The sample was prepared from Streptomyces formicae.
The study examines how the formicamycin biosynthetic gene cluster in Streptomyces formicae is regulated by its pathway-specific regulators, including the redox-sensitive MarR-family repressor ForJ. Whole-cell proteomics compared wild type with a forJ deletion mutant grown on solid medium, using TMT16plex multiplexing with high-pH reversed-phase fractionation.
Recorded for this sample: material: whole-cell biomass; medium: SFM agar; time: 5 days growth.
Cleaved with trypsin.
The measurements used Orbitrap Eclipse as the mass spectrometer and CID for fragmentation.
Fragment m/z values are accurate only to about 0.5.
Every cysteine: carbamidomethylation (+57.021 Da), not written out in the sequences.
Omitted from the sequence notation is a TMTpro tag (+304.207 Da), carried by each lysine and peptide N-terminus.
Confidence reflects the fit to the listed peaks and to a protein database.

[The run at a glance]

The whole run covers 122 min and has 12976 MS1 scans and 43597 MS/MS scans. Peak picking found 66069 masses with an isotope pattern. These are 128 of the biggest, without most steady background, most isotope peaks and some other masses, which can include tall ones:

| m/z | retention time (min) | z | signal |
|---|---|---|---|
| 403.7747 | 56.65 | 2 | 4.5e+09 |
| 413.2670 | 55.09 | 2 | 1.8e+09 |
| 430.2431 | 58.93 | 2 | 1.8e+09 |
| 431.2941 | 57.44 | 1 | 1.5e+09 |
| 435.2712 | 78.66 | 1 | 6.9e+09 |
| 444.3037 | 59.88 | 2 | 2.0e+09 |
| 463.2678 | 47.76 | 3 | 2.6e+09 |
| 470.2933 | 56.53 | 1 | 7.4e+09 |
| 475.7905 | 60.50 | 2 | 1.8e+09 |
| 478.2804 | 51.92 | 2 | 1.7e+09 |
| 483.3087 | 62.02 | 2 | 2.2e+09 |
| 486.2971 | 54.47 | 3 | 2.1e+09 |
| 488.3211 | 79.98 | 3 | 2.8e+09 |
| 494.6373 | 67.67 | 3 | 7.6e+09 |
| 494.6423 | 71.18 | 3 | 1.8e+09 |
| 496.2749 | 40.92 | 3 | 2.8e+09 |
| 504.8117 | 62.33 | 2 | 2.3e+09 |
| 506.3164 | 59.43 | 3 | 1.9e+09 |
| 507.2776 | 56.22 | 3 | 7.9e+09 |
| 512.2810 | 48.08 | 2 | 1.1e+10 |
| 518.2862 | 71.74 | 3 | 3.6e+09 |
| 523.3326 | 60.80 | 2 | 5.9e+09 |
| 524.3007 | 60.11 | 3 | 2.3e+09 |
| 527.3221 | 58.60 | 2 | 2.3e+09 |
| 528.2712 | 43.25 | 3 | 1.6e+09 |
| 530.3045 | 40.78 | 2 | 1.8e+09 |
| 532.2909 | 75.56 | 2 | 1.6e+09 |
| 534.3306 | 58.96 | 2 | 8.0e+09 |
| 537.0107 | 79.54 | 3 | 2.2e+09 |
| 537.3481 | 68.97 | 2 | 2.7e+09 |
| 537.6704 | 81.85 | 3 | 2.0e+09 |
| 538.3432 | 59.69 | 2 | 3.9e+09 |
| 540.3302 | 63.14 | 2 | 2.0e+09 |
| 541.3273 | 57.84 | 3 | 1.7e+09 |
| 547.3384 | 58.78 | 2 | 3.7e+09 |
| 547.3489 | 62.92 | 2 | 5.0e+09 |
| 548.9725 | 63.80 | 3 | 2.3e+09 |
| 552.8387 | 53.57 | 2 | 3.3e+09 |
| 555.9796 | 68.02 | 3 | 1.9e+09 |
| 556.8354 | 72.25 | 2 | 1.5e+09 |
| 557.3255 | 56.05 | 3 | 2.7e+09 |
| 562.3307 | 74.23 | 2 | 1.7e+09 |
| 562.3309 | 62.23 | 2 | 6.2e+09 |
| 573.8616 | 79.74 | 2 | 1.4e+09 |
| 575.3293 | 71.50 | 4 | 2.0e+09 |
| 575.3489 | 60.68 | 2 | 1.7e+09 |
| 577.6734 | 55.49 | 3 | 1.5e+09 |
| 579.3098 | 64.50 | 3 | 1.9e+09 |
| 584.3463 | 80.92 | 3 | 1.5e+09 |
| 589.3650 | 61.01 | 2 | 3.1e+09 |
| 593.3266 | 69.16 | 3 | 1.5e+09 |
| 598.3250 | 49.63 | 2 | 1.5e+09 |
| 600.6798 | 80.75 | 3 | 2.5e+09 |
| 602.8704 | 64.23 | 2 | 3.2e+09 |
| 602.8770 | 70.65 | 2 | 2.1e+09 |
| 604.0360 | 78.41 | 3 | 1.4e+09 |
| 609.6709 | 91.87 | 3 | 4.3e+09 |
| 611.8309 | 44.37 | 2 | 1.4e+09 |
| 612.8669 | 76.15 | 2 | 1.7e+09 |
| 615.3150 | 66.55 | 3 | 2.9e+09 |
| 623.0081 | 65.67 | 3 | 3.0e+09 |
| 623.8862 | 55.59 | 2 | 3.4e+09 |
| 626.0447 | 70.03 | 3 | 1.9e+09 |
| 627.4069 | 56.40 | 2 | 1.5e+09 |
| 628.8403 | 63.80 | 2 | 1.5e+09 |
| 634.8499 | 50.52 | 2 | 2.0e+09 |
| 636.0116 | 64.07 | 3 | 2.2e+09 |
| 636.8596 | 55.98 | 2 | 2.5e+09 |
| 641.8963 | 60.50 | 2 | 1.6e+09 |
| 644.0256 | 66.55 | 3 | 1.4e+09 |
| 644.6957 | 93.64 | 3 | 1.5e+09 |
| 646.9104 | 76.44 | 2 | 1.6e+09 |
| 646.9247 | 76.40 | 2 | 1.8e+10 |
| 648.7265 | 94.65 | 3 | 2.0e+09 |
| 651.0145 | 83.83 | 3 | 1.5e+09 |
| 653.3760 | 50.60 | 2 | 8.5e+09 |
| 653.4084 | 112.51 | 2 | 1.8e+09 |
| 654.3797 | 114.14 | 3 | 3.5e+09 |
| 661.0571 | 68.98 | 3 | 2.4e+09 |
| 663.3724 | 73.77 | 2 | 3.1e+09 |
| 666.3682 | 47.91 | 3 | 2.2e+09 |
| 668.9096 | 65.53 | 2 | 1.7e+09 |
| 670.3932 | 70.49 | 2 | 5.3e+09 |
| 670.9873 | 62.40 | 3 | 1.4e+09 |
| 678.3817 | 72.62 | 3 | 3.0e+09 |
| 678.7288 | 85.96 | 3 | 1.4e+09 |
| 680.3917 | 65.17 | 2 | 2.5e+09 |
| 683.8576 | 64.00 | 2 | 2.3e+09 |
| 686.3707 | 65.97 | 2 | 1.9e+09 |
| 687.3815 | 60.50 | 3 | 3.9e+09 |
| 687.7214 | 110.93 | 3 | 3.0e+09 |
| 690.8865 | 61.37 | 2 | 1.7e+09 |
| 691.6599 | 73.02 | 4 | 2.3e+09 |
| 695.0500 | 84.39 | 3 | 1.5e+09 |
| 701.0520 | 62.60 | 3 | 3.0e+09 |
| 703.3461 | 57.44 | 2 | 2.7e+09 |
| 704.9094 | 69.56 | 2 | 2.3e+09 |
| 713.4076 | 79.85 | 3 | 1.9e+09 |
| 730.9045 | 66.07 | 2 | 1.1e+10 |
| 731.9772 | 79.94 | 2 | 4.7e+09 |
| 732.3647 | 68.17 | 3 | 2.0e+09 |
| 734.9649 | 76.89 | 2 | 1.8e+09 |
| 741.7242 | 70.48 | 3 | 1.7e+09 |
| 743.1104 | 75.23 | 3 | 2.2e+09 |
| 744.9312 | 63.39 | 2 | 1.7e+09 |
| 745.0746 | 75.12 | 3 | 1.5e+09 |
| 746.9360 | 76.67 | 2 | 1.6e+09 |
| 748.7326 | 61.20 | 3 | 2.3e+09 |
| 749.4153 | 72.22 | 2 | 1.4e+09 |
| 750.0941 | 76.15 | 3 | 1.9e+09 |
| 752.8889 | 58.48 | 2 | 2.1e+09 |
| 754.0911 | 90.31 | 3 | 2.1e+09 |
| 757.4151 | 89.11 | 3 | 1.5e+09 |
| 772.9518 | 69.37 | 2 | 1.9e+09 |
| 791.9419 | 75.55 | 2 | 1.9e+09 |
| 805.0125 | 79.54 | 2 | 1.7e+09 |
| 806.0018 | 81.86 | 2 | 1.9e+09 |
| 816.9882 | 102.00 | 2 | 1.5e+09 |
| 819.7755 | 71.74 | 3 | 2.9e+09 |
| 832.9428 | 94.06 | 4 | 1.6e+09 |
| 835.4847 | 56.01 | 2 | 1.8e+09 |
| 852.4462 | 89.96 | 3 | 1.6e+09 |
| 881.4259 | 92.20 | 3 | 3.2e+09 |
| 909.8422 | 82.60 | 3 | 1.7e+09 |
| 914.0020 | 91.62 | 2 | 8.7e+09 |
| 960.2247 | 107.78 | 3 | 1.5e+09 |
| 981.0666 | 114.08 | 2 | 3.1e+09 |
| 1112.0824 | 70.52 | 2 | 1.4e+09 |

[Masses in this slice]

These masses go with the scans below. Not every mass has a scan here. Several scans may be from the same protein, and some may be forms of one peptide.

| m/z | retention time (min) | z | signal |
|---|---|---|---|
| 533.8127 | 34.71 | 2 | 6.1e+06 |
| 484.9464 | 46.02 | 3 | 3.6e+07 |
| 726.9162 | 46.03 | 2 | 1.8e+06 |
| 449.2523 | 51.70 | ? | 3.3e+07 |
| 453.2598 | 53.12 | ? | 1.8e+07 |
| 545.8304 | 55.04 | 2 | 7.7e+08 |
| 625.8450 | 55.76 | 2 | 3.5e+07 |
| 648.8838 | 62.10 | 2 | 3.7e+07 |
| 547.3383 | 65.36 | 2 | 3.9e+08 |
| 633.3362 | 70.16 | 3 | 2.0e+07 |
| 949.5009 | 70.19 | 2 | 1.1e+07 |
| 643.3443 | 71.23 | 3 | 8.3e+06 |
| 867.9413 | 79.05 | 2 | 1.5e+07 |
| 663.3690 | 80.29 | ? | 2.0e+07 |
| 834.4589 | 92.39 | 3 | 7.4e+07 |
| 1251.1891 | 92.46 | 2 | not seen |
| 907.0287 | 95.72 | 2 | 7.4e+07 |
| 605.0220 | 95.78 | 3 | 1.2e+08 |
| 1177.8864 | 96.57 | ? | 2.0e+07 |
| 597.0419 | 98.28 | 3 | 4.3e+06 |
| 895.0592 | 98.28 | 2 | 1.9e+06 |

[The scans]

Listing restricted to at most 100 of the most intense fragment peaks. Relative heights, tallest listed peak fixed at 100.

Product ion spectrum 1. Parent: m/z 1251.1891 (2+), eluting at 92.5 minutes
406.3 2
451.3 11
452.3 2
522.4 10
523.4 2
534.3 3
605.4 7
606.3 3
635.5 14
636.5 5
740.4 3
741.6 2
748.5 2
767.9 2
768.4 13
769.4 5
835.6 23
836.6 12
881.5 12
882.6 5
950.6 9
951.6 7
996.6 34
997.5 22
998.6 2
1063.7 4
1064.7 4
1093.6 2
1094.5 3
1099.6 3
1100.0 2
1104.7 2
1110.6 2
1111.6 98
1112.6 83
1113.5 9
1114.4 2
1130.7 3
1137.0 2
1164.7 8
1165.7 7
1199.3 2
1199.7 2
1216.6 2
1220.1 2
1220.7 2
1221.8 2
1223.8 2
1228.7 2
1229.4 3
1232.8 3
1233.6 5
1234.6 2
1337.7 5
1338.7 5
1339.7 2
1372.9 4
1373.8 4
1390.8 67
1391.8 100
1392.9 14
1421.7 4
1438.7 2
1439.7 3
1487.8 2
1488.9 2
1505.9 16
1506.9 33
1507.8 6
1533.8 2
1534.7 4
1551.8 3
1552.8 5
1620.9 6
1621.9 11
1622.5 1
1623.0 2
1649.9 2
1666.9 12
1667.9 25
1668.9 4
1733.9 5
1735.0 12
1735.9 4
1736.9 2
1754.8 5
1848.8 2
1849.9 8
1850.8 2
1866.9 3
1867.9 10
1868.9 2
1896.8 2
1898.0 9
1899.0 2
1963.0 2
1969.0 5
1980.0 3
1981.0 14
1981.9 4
Peak identities:
ion	m/z
y1 +K	451.3
y2 +A	522.4
y3 +L	635.5
y4 +I	748.5
y5 +S	835.6
y6 +D	950.6
y7 +L	1063.7
y8 +T	1164.7
y10 +PE	1390.8
y11 +D	1505.9
y12 +D	1620.9
y13 +L	1733.9
b1 +T	406.3
b2 +Q	534.3
b3 +A	605.4
b4 +Y	768.4
b5 +L	881.5
b6 +D	996.6
b7 +D	1111.6
b9 +PE	1337.7
b10 +T	1438.7
b11 +L	1551.8
b12 +D	1666.9
b14 +SI	1866.9
b15 +L	1980.0
y10-H2O	1372.9
y10-NH3	1373.8
y11-H2O	1487.8
y11-NH3	1488.9
b7-H2O	1093.6
b7-NH3	1094.5
b10-NH3	1421.7
b11-H2O	1533.8
b11-NH3	1534.7
b14-NH3	1849.9
b15-NH3	1963.0
a4	740.4
y1+i	452.3
y2+i	523.4
b3+i	606.3
y3+i	636.5
b4+i	769.4
y5+i	836.6
b5+i	882.6
y6+i	951.6
b6+i	997.5
y7+i	1064.7
b7+i	1112.6
y8+i	1165.7
b9+i	1338.7
b14-NH3+i	1850.8
Putative IDs: {"TQAYLDDPETLDSILAK": 0.99}
From: Tryptophan--tRNA ligase (trpS, A0A291QEG7)

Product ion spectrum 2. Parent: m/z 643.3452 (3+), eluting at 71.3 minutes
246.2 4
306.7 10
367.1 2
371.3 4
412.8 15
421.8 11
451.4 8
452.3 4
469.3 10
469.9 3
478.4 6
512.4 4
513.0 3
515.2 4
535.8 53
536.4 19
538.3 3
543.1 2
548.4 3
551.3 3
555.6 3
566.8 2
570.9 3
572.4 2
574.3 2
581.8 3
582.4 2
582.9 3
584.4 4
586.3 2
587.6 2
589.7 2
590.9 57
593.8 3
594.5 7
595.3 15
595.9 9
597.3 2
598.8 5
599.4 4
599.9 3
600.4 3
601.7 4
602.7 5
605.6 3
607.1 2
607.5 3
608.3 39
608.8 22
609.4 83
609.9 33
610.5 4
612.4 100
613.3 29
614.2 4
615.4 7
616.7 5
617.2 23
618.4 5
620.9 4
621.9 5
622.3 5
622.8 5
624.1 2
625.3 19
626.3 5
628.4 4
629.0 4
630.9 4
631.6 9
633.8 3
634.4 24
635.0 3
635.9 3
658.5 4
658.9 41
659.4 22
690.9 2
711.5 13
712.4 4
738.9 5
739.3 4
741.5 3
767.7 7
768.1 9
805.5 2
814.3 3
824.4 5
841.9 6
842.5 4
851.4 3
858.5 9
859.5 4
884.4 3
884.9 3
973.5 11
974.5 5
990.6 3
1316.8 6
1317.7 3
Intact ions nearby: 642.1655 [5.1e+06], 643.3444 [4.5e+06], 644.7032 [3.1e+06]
Peak identities:
ion	m/z
y2 +AR	246.2
y5 +PGD	515.2
y6 +P	612.4
y6²⁺	306.7
y7 +V	711.5
y8 +F	858.5
y9 +D	973.5
b4	741.5
b5 +T	842.5
b5²⁺	421.8
b7²⁺ +LD	535.8
b8²⁺ +F	609.4
b9 +V	1316.8
b9²⁺	658.9
y6-NH3	595.3
y6+i	613.3
y7+i	712.4
y8+i	859.5
y9+i	974.5
b9+i	1317.7
Putative IDs: {"LHDATLDFVPPGDAR": 0.99}
From: Aminoglycoside phosphotransferase (KY5_0982c, A0A291Q2K8)

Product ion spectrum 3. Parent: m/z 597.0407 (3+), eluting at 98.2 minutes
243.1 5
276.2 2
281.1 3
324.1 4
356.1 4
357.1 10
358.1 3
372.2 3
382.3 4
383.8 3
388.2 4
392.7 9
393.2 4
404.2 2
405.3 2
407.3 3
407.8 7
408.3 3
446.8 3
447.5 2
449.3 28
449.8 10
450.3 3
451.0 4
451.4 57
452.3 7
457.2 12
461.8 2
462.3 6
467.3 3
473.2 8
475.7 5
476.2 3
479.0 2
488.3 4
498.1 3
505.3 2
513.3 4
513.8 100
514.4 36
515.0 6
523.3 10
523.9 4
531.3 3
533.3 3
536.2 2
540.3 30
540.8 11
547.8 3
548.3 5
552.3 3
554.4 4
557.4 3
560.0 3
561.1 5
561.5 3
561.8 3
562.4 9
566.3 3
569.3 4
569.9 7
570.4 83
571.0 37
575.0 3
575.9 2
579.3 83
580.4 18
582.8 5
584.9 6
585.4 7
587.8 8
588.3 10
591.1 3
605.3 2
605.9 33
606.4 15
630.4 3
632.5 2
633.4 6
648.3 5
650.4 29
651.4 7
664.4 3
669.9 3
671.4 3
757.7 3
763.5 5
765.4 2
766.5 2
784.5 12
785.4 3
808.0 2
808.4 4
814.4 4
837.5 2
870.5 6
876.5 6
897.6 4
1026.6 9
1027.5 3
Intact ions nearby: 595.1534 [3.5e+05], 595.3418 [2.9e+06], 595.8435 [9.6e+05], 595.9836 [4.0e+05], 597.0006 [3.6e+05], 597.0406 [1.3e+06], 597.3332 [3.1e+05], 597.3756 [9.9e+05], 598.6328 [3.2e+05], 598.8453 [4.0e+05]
Peak identities:
ion	m/z
y1 +K	451.4
y2 +Q	579.3
y3 +A	650.4
y4 +L	763.5
y7²⁺ +PAL	523.3
b6²⁺	457.2
b7 +L	1026.6
b7²⁺	513.8
b8²⁺ +L	570.4
b9²⁺ +A	605.9
y2-NH3	562.4
y1+i	452.3
y2+i	580.4
y3+i	651.4
b7+i	1027.5
Putative IDs: {"TPEIPALLAQK": 0.99}
From: Lipoprotein (J4032_05490, A0ABY3WHE9)

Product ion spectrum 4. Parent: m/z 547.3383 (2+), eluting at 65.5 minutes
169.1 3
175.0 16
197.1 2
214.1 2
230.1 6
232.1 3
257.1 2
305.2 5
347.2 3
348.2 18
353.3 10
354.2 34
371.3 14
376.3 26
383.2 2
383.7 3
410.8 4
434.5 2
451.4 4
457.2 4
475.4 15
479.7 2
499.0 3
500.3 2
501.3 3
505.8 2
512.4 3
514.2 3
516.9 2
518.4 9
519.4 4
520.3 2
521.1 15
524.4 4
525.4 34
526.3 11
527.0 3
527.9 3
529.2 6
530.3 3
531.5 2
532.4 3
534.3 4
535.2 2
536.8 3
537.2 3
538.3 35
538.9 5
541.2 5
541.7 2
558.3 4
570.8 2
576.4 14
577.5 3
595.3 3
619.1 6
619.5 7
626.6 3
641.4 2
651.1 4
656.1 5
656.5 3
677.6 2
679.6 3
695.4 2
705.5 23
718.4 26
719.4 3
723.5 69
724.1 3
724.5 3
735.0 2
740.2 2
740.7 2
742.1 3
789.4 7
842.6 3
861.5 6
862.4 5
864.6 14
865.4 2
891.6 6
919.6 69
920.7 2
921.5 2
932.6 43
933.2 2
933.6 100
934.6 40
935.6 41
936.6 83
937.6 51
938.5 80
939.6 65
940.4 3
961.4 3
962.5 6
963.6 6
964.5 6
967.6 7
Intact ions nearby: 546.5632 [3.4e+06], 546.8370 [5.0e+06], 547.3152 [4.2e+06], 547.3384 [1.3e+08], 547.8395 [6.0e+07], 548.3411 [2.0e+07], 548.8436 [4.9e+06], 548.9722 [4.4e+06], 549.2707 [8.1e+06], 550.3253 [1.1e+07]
Peak identities:
ion	m/z
y1 +R	175.0
y3 +PV	371.3
y4 +F	518.4
y5 +T	619.5
y6 +V	718.4
b1 +A	376.3
b2 +V	475.4
b3 +T	576.4
b4 +F	723.5
b6 +PV	919.6
y2-NH3	257.1
y3-H2O	353.3
y4-NH3	501.3
b2-H2O	457.2
b3-H2O	558.3
b4-H2O	705.5
a1	348.2
a6	891.6
p-H2O²⁺	538.3
b3+i	577.5
y6+i	719.4
b6+i	920.7
Putative IDs: {"AVTFPVR": 0.98}
From: Putative secreted protein (KY5_2480, A0A291Q7H2)

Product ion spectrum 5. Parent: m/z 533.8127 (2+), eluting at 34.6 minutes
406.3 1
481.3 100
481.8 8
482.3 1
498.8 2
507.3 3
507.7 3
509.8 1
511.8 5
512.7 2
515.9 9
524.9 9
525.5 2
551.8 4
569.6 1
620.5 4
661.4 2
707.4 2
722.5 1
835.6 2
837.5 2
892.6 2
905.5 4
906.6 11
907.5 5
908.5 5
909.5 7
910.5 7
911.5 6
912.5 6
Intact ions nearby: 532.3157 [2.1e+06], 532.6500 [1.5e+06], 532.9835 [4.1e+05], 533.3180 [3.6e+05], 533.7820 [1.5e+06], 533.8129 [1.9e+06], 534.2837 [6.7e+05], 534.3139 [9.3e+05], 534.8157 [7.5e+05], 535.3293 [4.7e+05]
Peak identities:
ion	m/z
y6	661.4
b1 +T	406.3
b2 +T	507.3
b3 +I	620.5
b4 +S	707.4
b5 +Q	835.6
b6 +G	892.6
p-H2O²⁺	524.9
Putative IDs: {"TTISQGR": 0.90}
From: Putative secreted protein (KY5_2480, A0A291Q7H2)

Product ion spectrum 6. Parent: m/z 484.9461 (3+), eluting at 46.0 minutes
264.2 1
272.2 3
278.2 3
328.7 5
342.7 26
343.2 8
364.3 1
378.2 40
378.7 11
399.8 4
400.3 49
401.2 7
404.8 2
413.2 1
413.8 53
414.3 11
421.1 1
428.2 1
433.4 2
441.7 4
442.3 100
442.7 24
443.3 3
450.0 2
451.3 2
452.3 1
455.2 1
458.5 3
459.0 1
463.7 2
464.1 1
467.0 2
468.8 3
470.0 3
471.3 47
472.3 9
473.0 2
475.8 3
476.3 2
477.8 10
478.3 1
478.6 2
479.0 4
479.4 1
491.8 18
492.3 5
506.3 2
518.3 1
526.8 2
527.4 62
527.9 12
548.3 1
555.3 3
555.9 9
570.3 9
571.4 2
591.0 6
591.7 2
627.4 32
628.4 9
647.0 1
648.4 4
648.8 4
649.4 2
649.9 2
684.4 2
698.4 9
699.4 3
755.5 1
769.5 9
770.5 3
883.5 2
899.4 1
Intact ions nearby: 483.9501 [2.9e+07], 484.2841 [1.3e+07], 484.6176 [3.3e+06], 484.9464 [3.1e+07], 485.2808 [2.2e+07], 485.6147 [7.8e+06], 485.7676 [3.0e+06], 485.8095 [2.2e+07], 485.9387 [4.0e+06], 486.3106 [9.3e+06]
Peak identities:
ion	m/z
y2 +PR	272.2
y3 +A	343.2
y4 +G	400.3
y5 +A	471.3
y6 +V	570.3
y7 +G	627.4
y8 +A	698.4
y9 +A	769.5
y11²⁺ +LE	506.3
b2 +HL	555.3
b2²⁺	278.2
b3 +E	684.4
b3²⁺	342.7
b4²⁺ +A	378.2
b5²⁺ +A	413.8
b6 +G	883.5
b6²⁺	442.7
b7²⁺ +V	491.8
b9²⁺ +AG	555.9
a1	414.3
a2 or b8²⁺	527.4
y4+i	401.2
y5+i	472.3
y6+i	571.4
y7+i	628.4
y8+i	699.4
y9+i	770.5
Putative IDs: {"HLEAAGVAGAPR": 0.99}
From: Aminoglycoside phosphotransferase (KY5_0982c, A0A291Q2K8)

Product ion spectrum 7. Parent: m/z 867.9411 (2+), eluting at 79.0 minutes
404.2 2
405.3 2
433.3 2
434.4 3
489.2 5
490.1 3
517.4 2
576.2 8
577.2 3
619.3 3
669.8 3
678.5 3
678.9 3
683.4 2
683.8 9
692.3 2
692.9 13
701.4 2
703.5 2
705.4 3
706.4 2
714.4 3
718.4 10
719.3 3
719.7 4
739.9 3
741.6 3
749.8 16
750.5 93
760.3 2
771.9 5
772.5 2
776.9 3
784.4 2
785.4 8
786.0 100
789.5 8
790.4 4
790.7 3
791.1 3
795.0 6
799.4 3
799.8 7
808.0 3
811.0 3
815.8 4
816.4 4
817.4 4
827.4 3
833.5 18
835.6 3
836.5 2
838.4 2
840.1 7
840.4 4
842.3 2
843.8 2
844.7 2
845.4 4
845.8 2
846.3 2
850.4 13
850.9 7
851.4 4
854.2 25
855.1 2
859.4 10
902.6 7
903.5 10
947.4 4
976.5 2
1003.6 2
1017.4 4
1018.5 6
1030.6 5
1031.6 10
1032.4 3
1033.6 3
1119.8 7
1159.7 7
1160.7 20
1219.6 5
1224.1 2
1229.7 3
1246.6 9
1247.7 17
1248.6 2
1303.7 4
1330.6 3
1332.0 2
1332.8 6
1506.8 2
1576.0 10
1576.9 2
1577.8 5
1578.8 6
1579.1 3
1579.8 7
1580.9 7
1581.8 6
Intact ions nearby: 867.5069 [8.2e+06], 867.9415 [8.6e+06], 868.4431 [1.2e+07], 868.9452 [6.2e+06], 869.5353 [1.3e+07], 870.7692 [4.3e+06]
Peak identities:
ion	m/z
y4	489.2
y5 +S	576.2
y7 +QE	833.5
y9 +AL	1017.4
b1 +Q	433.3
b2 +W	619.3
b3 +V	718.4
b4 +A	789.5
b5 +L	902.6
b6 +Q	1030.6
b7 +E	1159.7
b8 +S	1246.6
b10²⁺ +HD	749.8
b11²⁺ +A	785.4
b3-NH3	701.4
b4-NH3	772.5
b8-NH3	1229.7
y5+i	577.2
b3+i	719.3
b4+i	790.4
Putative IDs: {"QWVALQESHDAF": 0.99}
From: Tryptophan--tRNA ligase (trpS, A0A291QEG7)

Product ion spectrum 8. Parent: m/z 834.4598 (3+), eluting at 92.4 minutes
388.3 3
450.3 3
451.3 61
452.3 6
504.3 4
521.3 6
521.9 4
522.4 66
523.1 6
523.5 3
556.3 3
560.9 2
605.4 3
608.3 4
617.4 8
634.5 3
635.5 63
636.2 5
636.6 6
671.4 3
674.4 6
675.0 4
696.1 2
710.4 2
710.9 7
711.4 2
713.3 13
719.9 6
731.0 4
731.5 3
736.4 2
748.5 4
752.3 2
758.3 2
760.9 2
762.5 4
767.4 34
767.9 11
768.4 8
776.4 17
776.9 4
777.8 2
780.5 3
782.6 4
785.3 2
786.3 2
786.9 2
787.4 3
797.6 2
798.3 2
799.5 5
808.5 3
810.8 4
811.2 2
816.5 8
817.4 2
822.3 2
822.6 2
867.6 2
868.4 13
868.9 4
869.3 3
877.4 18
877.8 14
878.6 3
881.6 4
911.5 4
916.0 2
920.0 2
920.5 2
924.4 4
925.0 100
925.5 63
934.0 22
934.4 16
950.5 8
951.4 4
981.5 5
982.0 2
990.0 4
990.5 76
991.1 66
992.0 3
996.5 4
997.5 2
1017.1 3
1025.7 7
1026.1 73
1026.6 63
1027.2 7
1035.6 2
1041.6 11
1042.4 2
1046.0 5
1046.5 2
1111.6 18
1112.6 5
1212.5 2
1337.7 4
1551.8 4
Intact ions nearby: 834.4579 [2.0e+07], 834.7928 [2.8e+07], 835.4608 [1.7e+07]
Same neutral mass as scan 1, at another charge and at about the same time. Recurring here: that scan's b7, b9, b11, y1, y2, y3, y4 and y6.
Peak identities:
ion	m/z
y1 +K	451.3
y2 +A	522.4
y3 +L	635.5
y4 +I	748.5
y6 +DS	950.5
y12²⁺	811.2
b3 +TQA	605.4
b5 +YL	881.6
b6 +D	996.5
b7 +D	1111.6
b9 +PE	1337.7
b10²⁺ +T	719.9
b11 +L	1551.8
b11²⁺	776.4
b13²⁺ +DS	877.4
b14²⁺ +I	934.0
b15²⁺ +L	990.5
b16²⁺ +A	1026.1
y2-H2O	504.3
y4-NH3	731.5
b11-H2O²⁺	767.4
b13-H2O²⁺	868.4
b14-H2O²⁺	925.0
b16-H2O²⁺	1017.1
y1+i	452.3
y6+i	951.4
b6+i	997.5
b7+i	1112.6
Putative IDs: {"TQAYLDDPETLDSILAK": 0.99}
From: Tryptophan--tRNA ligase (trpS, A0A291QEG7)

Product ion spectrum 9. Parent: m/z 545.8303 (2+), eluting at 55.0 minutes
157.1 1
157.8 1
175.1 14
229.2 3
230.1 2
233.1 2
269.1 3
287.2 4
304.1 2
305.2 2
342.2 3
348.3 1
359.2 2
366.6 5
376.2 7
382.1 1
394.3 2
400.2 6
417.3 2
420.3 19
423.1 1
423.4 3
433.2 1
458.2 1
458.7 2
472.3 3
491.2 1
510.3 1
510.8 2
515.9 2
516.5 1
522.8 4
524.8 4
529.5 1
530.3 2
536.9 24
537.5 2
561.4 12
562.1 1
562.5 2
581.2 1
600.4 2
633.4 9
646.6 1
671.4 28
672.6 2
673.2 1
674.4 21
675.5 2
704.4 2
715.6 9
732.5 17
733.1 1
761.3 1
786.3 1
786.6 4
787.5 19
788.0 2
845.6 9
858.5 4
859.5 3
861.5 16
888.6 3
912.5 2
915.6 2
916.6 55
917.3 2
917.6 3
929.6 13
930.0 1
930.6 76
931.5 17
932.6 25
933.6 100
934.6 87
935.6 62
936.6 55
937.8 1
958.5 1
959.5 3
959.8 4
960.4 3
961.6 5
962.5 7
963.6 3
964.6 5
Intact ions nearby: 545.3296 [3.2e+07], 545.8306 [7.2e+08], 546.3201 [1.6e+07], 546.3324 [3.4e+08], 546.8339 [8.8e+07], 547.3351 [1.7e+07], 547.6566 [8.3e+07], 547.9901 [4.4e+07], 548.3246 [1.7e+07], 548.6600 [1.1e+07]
Peak identities:
ion	m/z
y1 +R	175.1
y7	671.4
b1 +D	420.3
b4 +AAA	633.4
b5 +V	732.5
b6 +L	845.6
b7 +A	916.6
y2-NH3	229.2
y3-NH3	342.2
a7	888.6
p-H2O²⁺	536.9
y7+i	672.6
Putative IDs: {"DAAAVLAR": 0.95}
From: Butyryl-CoA dehydrogenase (KY5_0786c, A0A291Q2W0)

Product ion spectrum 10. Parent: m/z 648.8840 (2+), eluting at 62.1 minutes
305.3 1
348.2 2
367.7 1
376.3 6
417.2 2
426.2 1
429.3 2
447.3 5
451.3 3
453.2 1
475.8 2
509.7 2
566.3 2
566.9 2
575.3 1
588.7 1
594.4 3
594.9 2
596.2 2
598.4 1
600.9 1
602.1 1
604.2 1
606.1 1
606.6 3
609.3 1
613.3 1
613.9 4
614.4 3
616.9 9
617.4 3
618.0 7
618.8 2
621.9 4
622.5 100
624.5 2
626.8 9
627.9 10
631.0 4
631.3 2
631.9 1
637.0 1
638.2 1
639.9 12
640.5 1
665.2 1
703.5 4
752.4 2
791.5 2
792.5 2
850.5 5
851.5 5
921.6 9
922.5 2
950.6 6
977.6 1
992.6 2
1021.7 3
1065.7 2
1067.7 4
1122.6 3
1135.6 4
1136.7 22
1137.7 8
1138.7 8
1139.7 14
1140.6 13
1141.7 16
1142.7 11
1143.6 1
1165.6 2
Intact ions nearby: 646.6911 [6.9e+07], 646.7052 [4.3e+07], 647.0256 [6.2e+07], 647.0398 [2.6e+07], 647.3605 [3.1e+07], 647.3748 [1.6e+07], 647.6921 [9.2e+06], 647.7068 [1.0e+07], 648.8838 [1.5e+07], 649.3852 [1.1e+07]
Peak identities:
ion	m/z
y7	703.5
y8 +F	850.5
y9 +A	921.6
b1 +A	376.3
b2 +A	447.3
b3 +F	594.4
b5 +GT	752.4
b6 +V	851.5
b7 +V	950.6
b8 +A	1021.7
b9 +T	1122.6
a3	566.3
p-H2O²⁺	639.9
y9+i	922.5
Putative IDs: {"AAFGTVVATR": 0.99}
From: Aminoglycoside phosphotransferase (KY5_0982c, A0A291Q2K8)

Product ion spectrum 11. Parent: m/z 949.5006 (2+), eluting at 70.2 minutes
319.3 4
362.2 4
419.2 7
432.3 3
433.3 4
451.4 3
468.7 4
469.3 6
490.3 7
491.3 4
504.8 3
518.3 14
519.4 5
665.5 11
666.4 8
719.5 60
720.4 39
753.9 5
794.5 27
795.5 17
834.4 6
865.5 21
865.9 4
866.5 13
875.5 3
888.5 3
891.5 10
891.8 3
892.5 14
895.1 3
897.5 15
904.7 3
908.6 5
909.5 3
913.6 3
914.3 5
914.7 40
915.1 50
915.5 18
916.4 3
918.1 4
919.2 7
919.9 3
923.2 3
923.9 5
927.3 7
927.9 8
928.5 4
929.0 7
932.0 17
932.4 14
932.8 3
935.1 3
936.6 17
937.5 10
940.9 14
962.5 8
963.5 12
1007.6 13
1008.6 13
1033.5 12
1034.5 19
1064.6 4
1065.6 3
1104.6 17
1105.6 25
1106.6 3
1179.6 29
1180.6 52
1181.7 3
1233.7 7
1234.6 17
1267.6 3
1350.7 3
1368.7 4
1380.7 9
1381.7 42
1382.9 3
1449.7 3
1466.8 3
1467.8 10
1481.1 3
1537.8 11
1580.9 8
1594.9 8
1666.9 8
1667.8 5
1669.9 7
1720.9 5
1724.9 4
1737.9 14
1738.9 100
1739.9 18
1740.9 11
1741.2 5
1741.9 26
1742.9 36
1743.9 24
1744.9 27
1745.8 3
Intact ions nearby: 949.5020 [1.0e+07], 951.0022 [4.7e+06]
Peak identities:
ion	m/z
y3 +SGR	319.3
y4 +I	432.3
y7 +STV	719.5
y8 +D	834.4
y9 +G	891.5
y10 +A	962.5
y11 +A	1033.5
y12 +A	1104.6
y13 +E	1233.7
y14 +F	1380.7
b1 +G	362.2
b2 +G	419.2
b3 +V	518.3
b4 +F	665.5
b5 +E	794.5
b6 +A	865.5
b7 +A	936.6
b8 +A	1007.6
b9 +G	1064.6
b10 +D	1179.6
b13 +STV	1466.8
b15 +IS	1666.9
a3	490.3
a7	908.6
b3+i	519.4
b5+i	795.5
b7+i	937.5
b9+i	1065.6
b15+i	1667.8
Putative IDs: {"GGVFEAAAGDSTVISGR": 0.99}
From: Uncharacterized protein (KY5_0716, A0A291Q2N8)

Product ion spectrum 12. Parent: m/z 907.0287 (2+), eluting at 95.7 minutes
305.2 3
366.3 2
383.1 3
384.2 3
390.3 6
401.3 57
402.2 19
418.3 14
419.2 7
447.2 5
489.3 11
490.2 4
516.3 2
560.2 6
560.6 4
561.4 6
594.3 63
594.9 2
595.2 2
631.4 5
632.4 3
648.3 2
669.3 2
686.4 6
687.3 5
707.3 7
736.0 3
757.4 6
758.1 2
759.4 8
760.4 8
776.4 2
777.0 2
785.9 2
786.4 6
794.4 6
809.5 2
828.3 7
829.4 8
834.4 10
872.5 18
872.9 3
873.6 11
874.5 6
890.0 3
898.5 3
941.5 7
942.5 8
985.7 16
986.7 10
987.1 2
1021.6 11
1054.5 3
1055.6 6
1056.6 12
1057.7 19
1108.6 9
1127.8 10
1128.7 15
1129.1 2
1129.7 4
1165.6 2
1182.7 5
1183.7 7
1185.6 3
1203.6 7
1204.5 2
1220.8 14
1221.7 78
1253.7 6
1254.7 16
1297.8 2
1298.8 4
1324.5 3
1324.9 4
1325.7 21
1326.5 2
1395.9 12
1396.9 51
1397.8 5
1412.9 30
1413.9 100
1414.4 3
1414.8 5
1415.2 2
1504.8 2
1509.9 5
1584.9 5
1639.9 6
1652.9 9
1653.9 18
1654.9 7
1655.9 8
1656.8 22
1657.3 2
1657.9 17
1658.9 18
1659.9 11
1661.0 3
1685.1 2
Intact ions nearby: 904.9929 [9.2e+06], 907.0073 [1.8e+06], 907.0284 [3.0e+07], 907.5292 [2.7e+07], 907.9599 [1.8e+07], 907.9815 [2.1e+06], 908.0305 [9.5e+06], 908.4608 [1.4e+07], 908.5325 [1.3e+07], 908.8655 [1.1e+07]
Peak identities:
ion	m/z
y3 +PER	401.3
y4 +D	516.3
y6 +GL	686.4
y7 +A	757.4
y9 +LA	941.5
y10 +L	1054.5
y11 +Q	1182.7
y12 +A	1253.7
y13 +A	1324.9
b1 +L	418.3
b2 +A	489.3
b3 +A	560.2
b4 +A	631.4
b5 +Q	759.4
b6 +L	872.5
b7 +L	985.7
b8 +A	1056.6
b9 +A	1127.8
b11 +GL	1297.8
b12 +D	1412.9
b13 +P	1509.9
y3-H2O	383.1
y3-NH3	384.2
y6-NH3	669.3
a1	390.3
y14 or b12-NH3	1395.9
y3+i	402.2
b2+i	490.2
b7+i	986.7
Putative IDs: {"LAAAQLLAAGLDPER": 0.99}
From: Tryptophan--tRNA ligase (trpS, A0A291QEG7)

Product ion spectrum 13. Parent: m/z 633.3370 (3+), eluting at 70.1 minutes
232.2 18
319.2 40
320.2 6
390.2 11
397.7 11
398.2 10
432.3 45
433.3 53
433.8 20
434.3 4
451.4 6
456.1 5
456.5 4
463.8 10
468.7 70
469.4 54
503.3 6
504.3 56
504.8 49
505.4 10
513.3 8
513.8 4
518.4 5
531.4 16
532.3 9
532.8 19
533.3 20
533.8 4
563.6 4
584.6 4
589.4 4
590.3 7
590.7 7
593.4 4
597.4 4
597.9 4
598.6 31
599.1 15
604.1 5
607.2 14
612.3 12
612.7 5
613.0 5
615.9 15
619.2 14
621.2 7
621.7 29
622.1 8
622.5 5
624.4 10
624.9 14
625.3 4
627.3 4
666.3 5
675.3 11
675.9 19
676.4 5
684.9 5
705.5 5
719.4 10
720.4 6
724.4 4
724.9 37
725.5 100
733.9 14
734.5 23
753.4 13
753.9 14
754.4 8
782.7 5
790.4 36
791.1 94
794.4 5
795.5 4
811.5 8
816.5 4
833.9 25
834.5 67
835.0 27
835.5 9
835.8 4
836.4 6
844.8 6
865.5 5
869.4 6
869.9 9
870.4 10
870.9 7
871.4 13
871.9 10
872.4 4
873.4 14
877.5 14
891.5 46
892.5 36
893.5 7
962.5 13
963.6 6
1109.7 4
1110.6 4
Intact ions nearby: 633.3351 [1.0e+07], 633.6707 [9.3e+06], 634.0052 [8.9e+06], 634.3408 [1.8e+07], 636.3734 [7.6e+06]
The same neutral mass as scan 11, at another charge and at about the same time. Shared peaks include scan 11's b5, b6, y3, y4, y7, y8, y9 and y10.
Peak identities:
ion	m/z
y2 +GR	232.2
y3 +S	319.2
y4 +I	432.3
y5 +V	531.4
y7 +ST	719.4
y8 +D	834.5
y9 +G	891.5
y10 +A	962.5
b3 +GGV	518.4
b5 +FE	794.4
b6 +A	865.5
b8²⁺ +AA	504.3
b9²⁺ +G	532.8
b13²⁺	733.9
b14²⁺ +I	790.4
b15²⁺ +S	833.9
y8-H2O	816.5
b11-H2O²⁺	624.9
b12-H2O²⁺	675.3
b13-H2O²⁺	724.9
y7+i	720.4
y10+i	963.6
Putative IDs: {"GGVFEAAAGDSTVISGR": 0.90}
From: Uncharacterized protein (KY5_0716, A0A291Q2N8)

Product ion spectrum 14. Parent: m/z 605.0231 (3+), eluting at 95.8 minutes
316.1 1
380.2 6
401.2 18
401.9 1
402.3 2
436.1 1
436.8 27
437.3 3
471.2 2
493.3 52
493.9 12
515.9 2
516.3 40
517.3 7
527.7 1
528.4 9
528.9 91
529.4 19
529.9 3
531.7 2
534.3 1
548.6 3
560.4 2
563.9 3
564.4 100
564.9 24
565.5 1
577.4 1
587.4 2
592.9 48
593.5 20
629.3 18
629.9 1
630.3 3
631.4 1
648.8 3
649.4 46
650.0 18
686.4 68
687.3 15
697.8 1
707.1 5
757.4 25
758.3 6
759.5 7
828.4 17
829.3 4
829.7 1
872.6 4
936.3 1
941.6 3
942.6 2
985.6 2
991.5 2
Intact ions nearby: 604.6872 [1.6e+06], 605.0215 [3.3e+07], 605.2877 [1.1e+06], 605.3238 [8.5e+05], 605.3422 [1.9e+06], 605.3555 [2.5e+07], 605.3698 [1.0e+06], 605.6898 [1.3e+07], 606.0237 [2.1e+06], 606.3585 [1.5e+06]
Same neutral mass as scan 12, at another charge and at about the same time. The peaks in common include scan 12's b5, b6, b7, y3, y4, y6, y7 and y9.
Peak identities:
ion	m/z
y3 +PER	401.2
y4 +D	516.3
y5 +L	629.3
y6 +G	686.4
y7 +A	757.4
y8 +A	828.4
y9 +L	941.6
y9²⁺	471.2
b3 +LAA	560.4
b5 +AQ	759.5
b6 +L	872.6
b6²⁺	436.8
b7 +L	985.6
b7²⁺	493.3
b8²⁺ +A	528.9
b9²⁺ +A	564.4
b10²⁺ +G	592.9
b11²⁺ +L	649.4
b12²⁺ +D	707.1
y4+i	517.3
y6+i	687.3
y7+i	758.3
y8+i	829.3
Putative IDs: {"LAAAQLLAAGLDPER": 0.99}
From: Tryptophan--tRNA ligase (trpS, A0A291QEG7)

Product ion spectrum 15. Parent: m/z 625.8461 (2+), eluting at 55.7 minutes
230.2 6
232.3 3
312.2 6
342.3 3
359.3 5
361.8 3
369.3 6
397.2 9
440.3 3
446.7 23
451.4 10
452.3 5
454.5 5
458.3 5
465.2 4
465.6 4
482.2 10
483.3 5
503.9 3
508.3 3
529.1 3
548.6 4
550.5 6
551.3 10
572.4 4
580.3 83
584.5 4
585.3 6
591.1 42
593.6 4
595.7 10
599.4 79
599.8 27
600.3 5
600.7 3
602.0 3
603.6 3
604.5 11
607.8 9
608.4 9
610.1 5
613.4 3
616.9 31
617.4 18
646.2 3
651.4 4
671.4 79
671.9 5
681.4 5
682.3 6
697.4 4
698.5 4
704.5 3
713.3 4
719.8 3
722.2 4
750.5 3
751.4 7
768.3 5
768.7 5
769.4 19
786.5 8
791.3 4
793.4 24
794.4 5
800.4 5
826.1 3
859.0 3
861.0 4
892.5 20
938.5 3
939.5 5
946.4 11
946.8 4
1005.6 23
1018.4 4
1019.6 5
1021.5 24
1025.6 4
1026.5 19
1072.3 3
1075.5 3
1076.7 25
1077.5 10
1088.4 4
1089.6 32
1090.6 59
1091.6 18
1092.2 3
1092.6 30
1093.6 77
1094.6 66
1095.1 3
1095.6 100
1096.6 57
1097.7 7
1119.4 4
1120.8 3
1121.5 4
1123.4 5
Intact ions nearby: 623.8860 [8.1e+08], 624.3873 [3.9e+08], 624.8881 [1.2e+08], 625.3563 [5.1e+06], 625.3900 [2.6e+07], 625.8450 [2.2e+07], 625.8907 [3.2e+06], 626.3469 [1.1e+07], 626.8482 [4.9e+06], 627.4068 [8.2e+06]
Against scan 9, this peptide measures about 160.03 Da heavier. Recurring here: that scan's y7. Moved by the same mass: scan 9's b1 to 580.3 (b2 here), b4 to 793.4 (b5 here), b5 to 892.5 (b6 here), b6 to 1005.6 (b7 here), b7 to 1076.7 (b8 here).
Peak identities:
ion	m/z
y3 +LAR	359.3
y4 +V	458.3
y7 +AAA	671.4
y8 +D	786.5
b1 +C	465.2
b2 +D	580.3
b3 +A	651.4
b5 +AA	793.4
b6 +V	892.5
b7 +L	1005.6
b8 +A	1076.7
y8-NH3	769.4
p-H2O²⁺	616.9
b5+i	794.4
b8+i	1077.5
Putative IDs: {"CDAAAVLAR": 0.99}
From: Butyryl-CoA dehydrogenase (KY5_0786c, A0A291Q2W0)

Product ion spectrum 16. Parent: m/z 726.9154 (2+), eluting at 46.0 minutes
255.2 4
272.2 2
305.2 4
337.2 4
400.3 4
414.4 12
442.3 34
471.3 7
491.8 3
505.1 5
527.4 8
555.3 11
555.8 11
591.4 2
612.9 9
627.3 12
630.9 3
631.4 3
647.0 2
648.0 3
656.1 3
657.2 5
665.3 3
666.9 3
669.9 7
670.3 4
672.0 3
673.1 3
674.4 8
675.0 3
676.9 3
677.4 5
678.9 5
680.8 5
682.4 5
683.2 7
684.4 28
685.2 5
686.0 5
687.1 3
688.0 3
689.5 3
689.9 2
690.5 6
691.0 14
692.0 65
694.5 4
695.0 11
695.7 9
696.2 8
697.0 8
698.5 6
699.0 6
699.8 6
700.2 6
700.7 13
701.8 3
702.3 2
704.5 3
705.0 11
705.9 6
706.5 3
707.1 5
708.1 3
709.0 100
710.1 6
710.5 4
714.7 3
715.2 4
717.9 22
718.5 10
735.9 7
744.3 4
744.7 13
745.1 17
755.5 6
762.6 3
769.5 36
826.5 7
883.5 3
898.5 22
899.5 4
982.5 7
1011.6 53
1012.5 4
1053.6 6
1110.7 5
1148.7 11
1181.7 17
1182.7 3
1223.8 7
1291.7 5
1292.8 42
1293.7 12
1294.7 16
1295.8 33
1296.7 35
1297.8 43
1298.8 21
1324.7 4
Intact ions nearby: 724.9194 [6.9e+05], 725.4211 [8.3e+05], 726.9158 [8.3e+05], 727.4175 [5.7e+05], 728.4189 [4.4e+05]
The same neutral mass as scan 6, at another charge and at about the same time. Shared peaks include that scan's b6, b9²⁺, y2, y4, y5, y7, y8 and y9.
Peak identities:
ion	m/z
y2 +PR	272.2
y4 +GA	400.3
y5 +A	471.3
y7 +GV	627.3
y8 +A	698.5
y9 +A	769.5
y10 +E	898.5
y11 +L	1011.6
b1 +H	442.3
b2 +L	555.3
b3 +E	684.4
b4 +A	755.5
b5 +A	826.5
b6 +G	883.5
b7 +V	982.5
b8 +A	1053.6
b9 +G	1110.7
b9²⁺	555.8
b10 +A	1181.7
y2-NH3	255.2
a1	414.4
a2	527.4
p-H2O²⁺	717.9
b3+i	685.2
y10+i	899.5
y11+i	1012.5
b10+i	1182.7
Putative IDs: {"HLEAAGVAGAPR": 0.99}
From: Aminoglycoside phosphotransferase (KY5_0982c, A0A291Q2K8)

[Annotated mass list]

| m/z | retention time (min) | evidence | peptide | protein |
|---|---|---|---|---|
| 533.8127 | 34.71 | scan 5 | TTISQGR | Putative secreted protein (A0A291Q7H2) |
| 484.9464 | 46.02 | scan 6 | HLEAAGVAGAPR | Aminoglycoside phosphotransferase (A0A291Q2K8) |
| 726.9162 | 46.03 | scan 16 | HLEAAGVAGAPR | Aminoglycoside phosphotransferase (A0A291Q2K8) |
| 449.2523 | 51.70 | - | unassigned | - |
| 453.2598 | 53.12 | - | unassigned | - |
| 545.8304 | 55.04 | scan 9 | DAAAVLAR | Butyryl-CoA dehydrogenase (A0A291Q2W0) |
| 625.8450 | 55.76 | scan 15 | CDAAAVLAR | Butyryl-CoA dehydrogenase (A0A291Q2W0) |
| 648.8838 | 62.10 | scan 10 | AAFGTVVATR | Aminoglycoside phosphotransferase (A0A291Q2K8) |
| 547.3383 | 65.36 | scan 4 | AVTFPVR | Putative secreted protein (A0A291Q7H2) |
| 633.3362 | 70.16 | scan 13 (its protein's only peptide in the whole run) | GGVFEAAAGDSTVISGR | Uncharacterized protein (A0A291Q2N8) (rests on one peptide) |
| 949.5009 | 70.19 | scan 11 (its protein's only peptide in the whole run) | GGVFEAAAGDSTVISGR | Uncharacterized protein (A0A291Q2N8) (rests on one peptide) |
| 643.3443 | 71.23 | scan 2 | LHDATLDFVPPGDAR | Aminoglycoside phosphotransferase (A0A291Q2K8) |
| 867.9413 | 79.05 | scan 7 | QWVALQESHDAF | trpS |
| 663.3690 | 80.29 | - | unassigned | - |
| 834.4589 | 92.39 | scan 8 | TQAYLDDPETLDSILAK | trpS |
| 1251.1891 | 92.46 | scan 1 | TQAYLDDPETLDSILAK | trpS |
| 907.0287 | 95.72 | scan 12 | LAAAQLLAAGLDPER | trpS |
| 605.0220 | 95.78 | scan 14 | LAAAQLLAAGLDPER | trpS |
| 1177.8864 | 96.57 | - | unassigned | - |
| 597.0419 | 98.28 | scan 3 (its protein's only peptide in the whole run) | TPEIPALLAQK | Lipoprotein (A0ABY3WHE9) (rests on one peptide) |
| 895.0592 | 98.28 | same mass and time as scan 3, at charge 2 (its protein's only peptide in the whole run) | TPEIPALLAQK | Lipoprotein (A0ABY3WHE9) (rests on one peptide) |

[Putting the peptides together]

- Scans 1, 7, 8, 12 and 14: 3 peptides of Tryptophan--tRNA ligase (trpS, A0A291QEG7). These scans cover residues 30-41, 65-79 and 294-310 of its 337 residues.
- Scans 2, 6, 10 and 16: 3 peptides of Aminoglycoside phosphotransferase (KY5_0982c, A0A291Q2K8). These scans cover residues 39-50, 96-110 and 203-212 of its 265 residues.
- Scans 4 and 5: 2 peptides of Putative secreted protein (KY5_2480, A0A291Q7H2). These scans cover residues 209-215 and 239-245 of its 416 residues.
- Scans 9 and 15: 2 peptides of Butyryl-CoA dehydrogenase (KY5_0786c, A0A291Q2W0). These scans cover residues 25-33 of its 368 residues.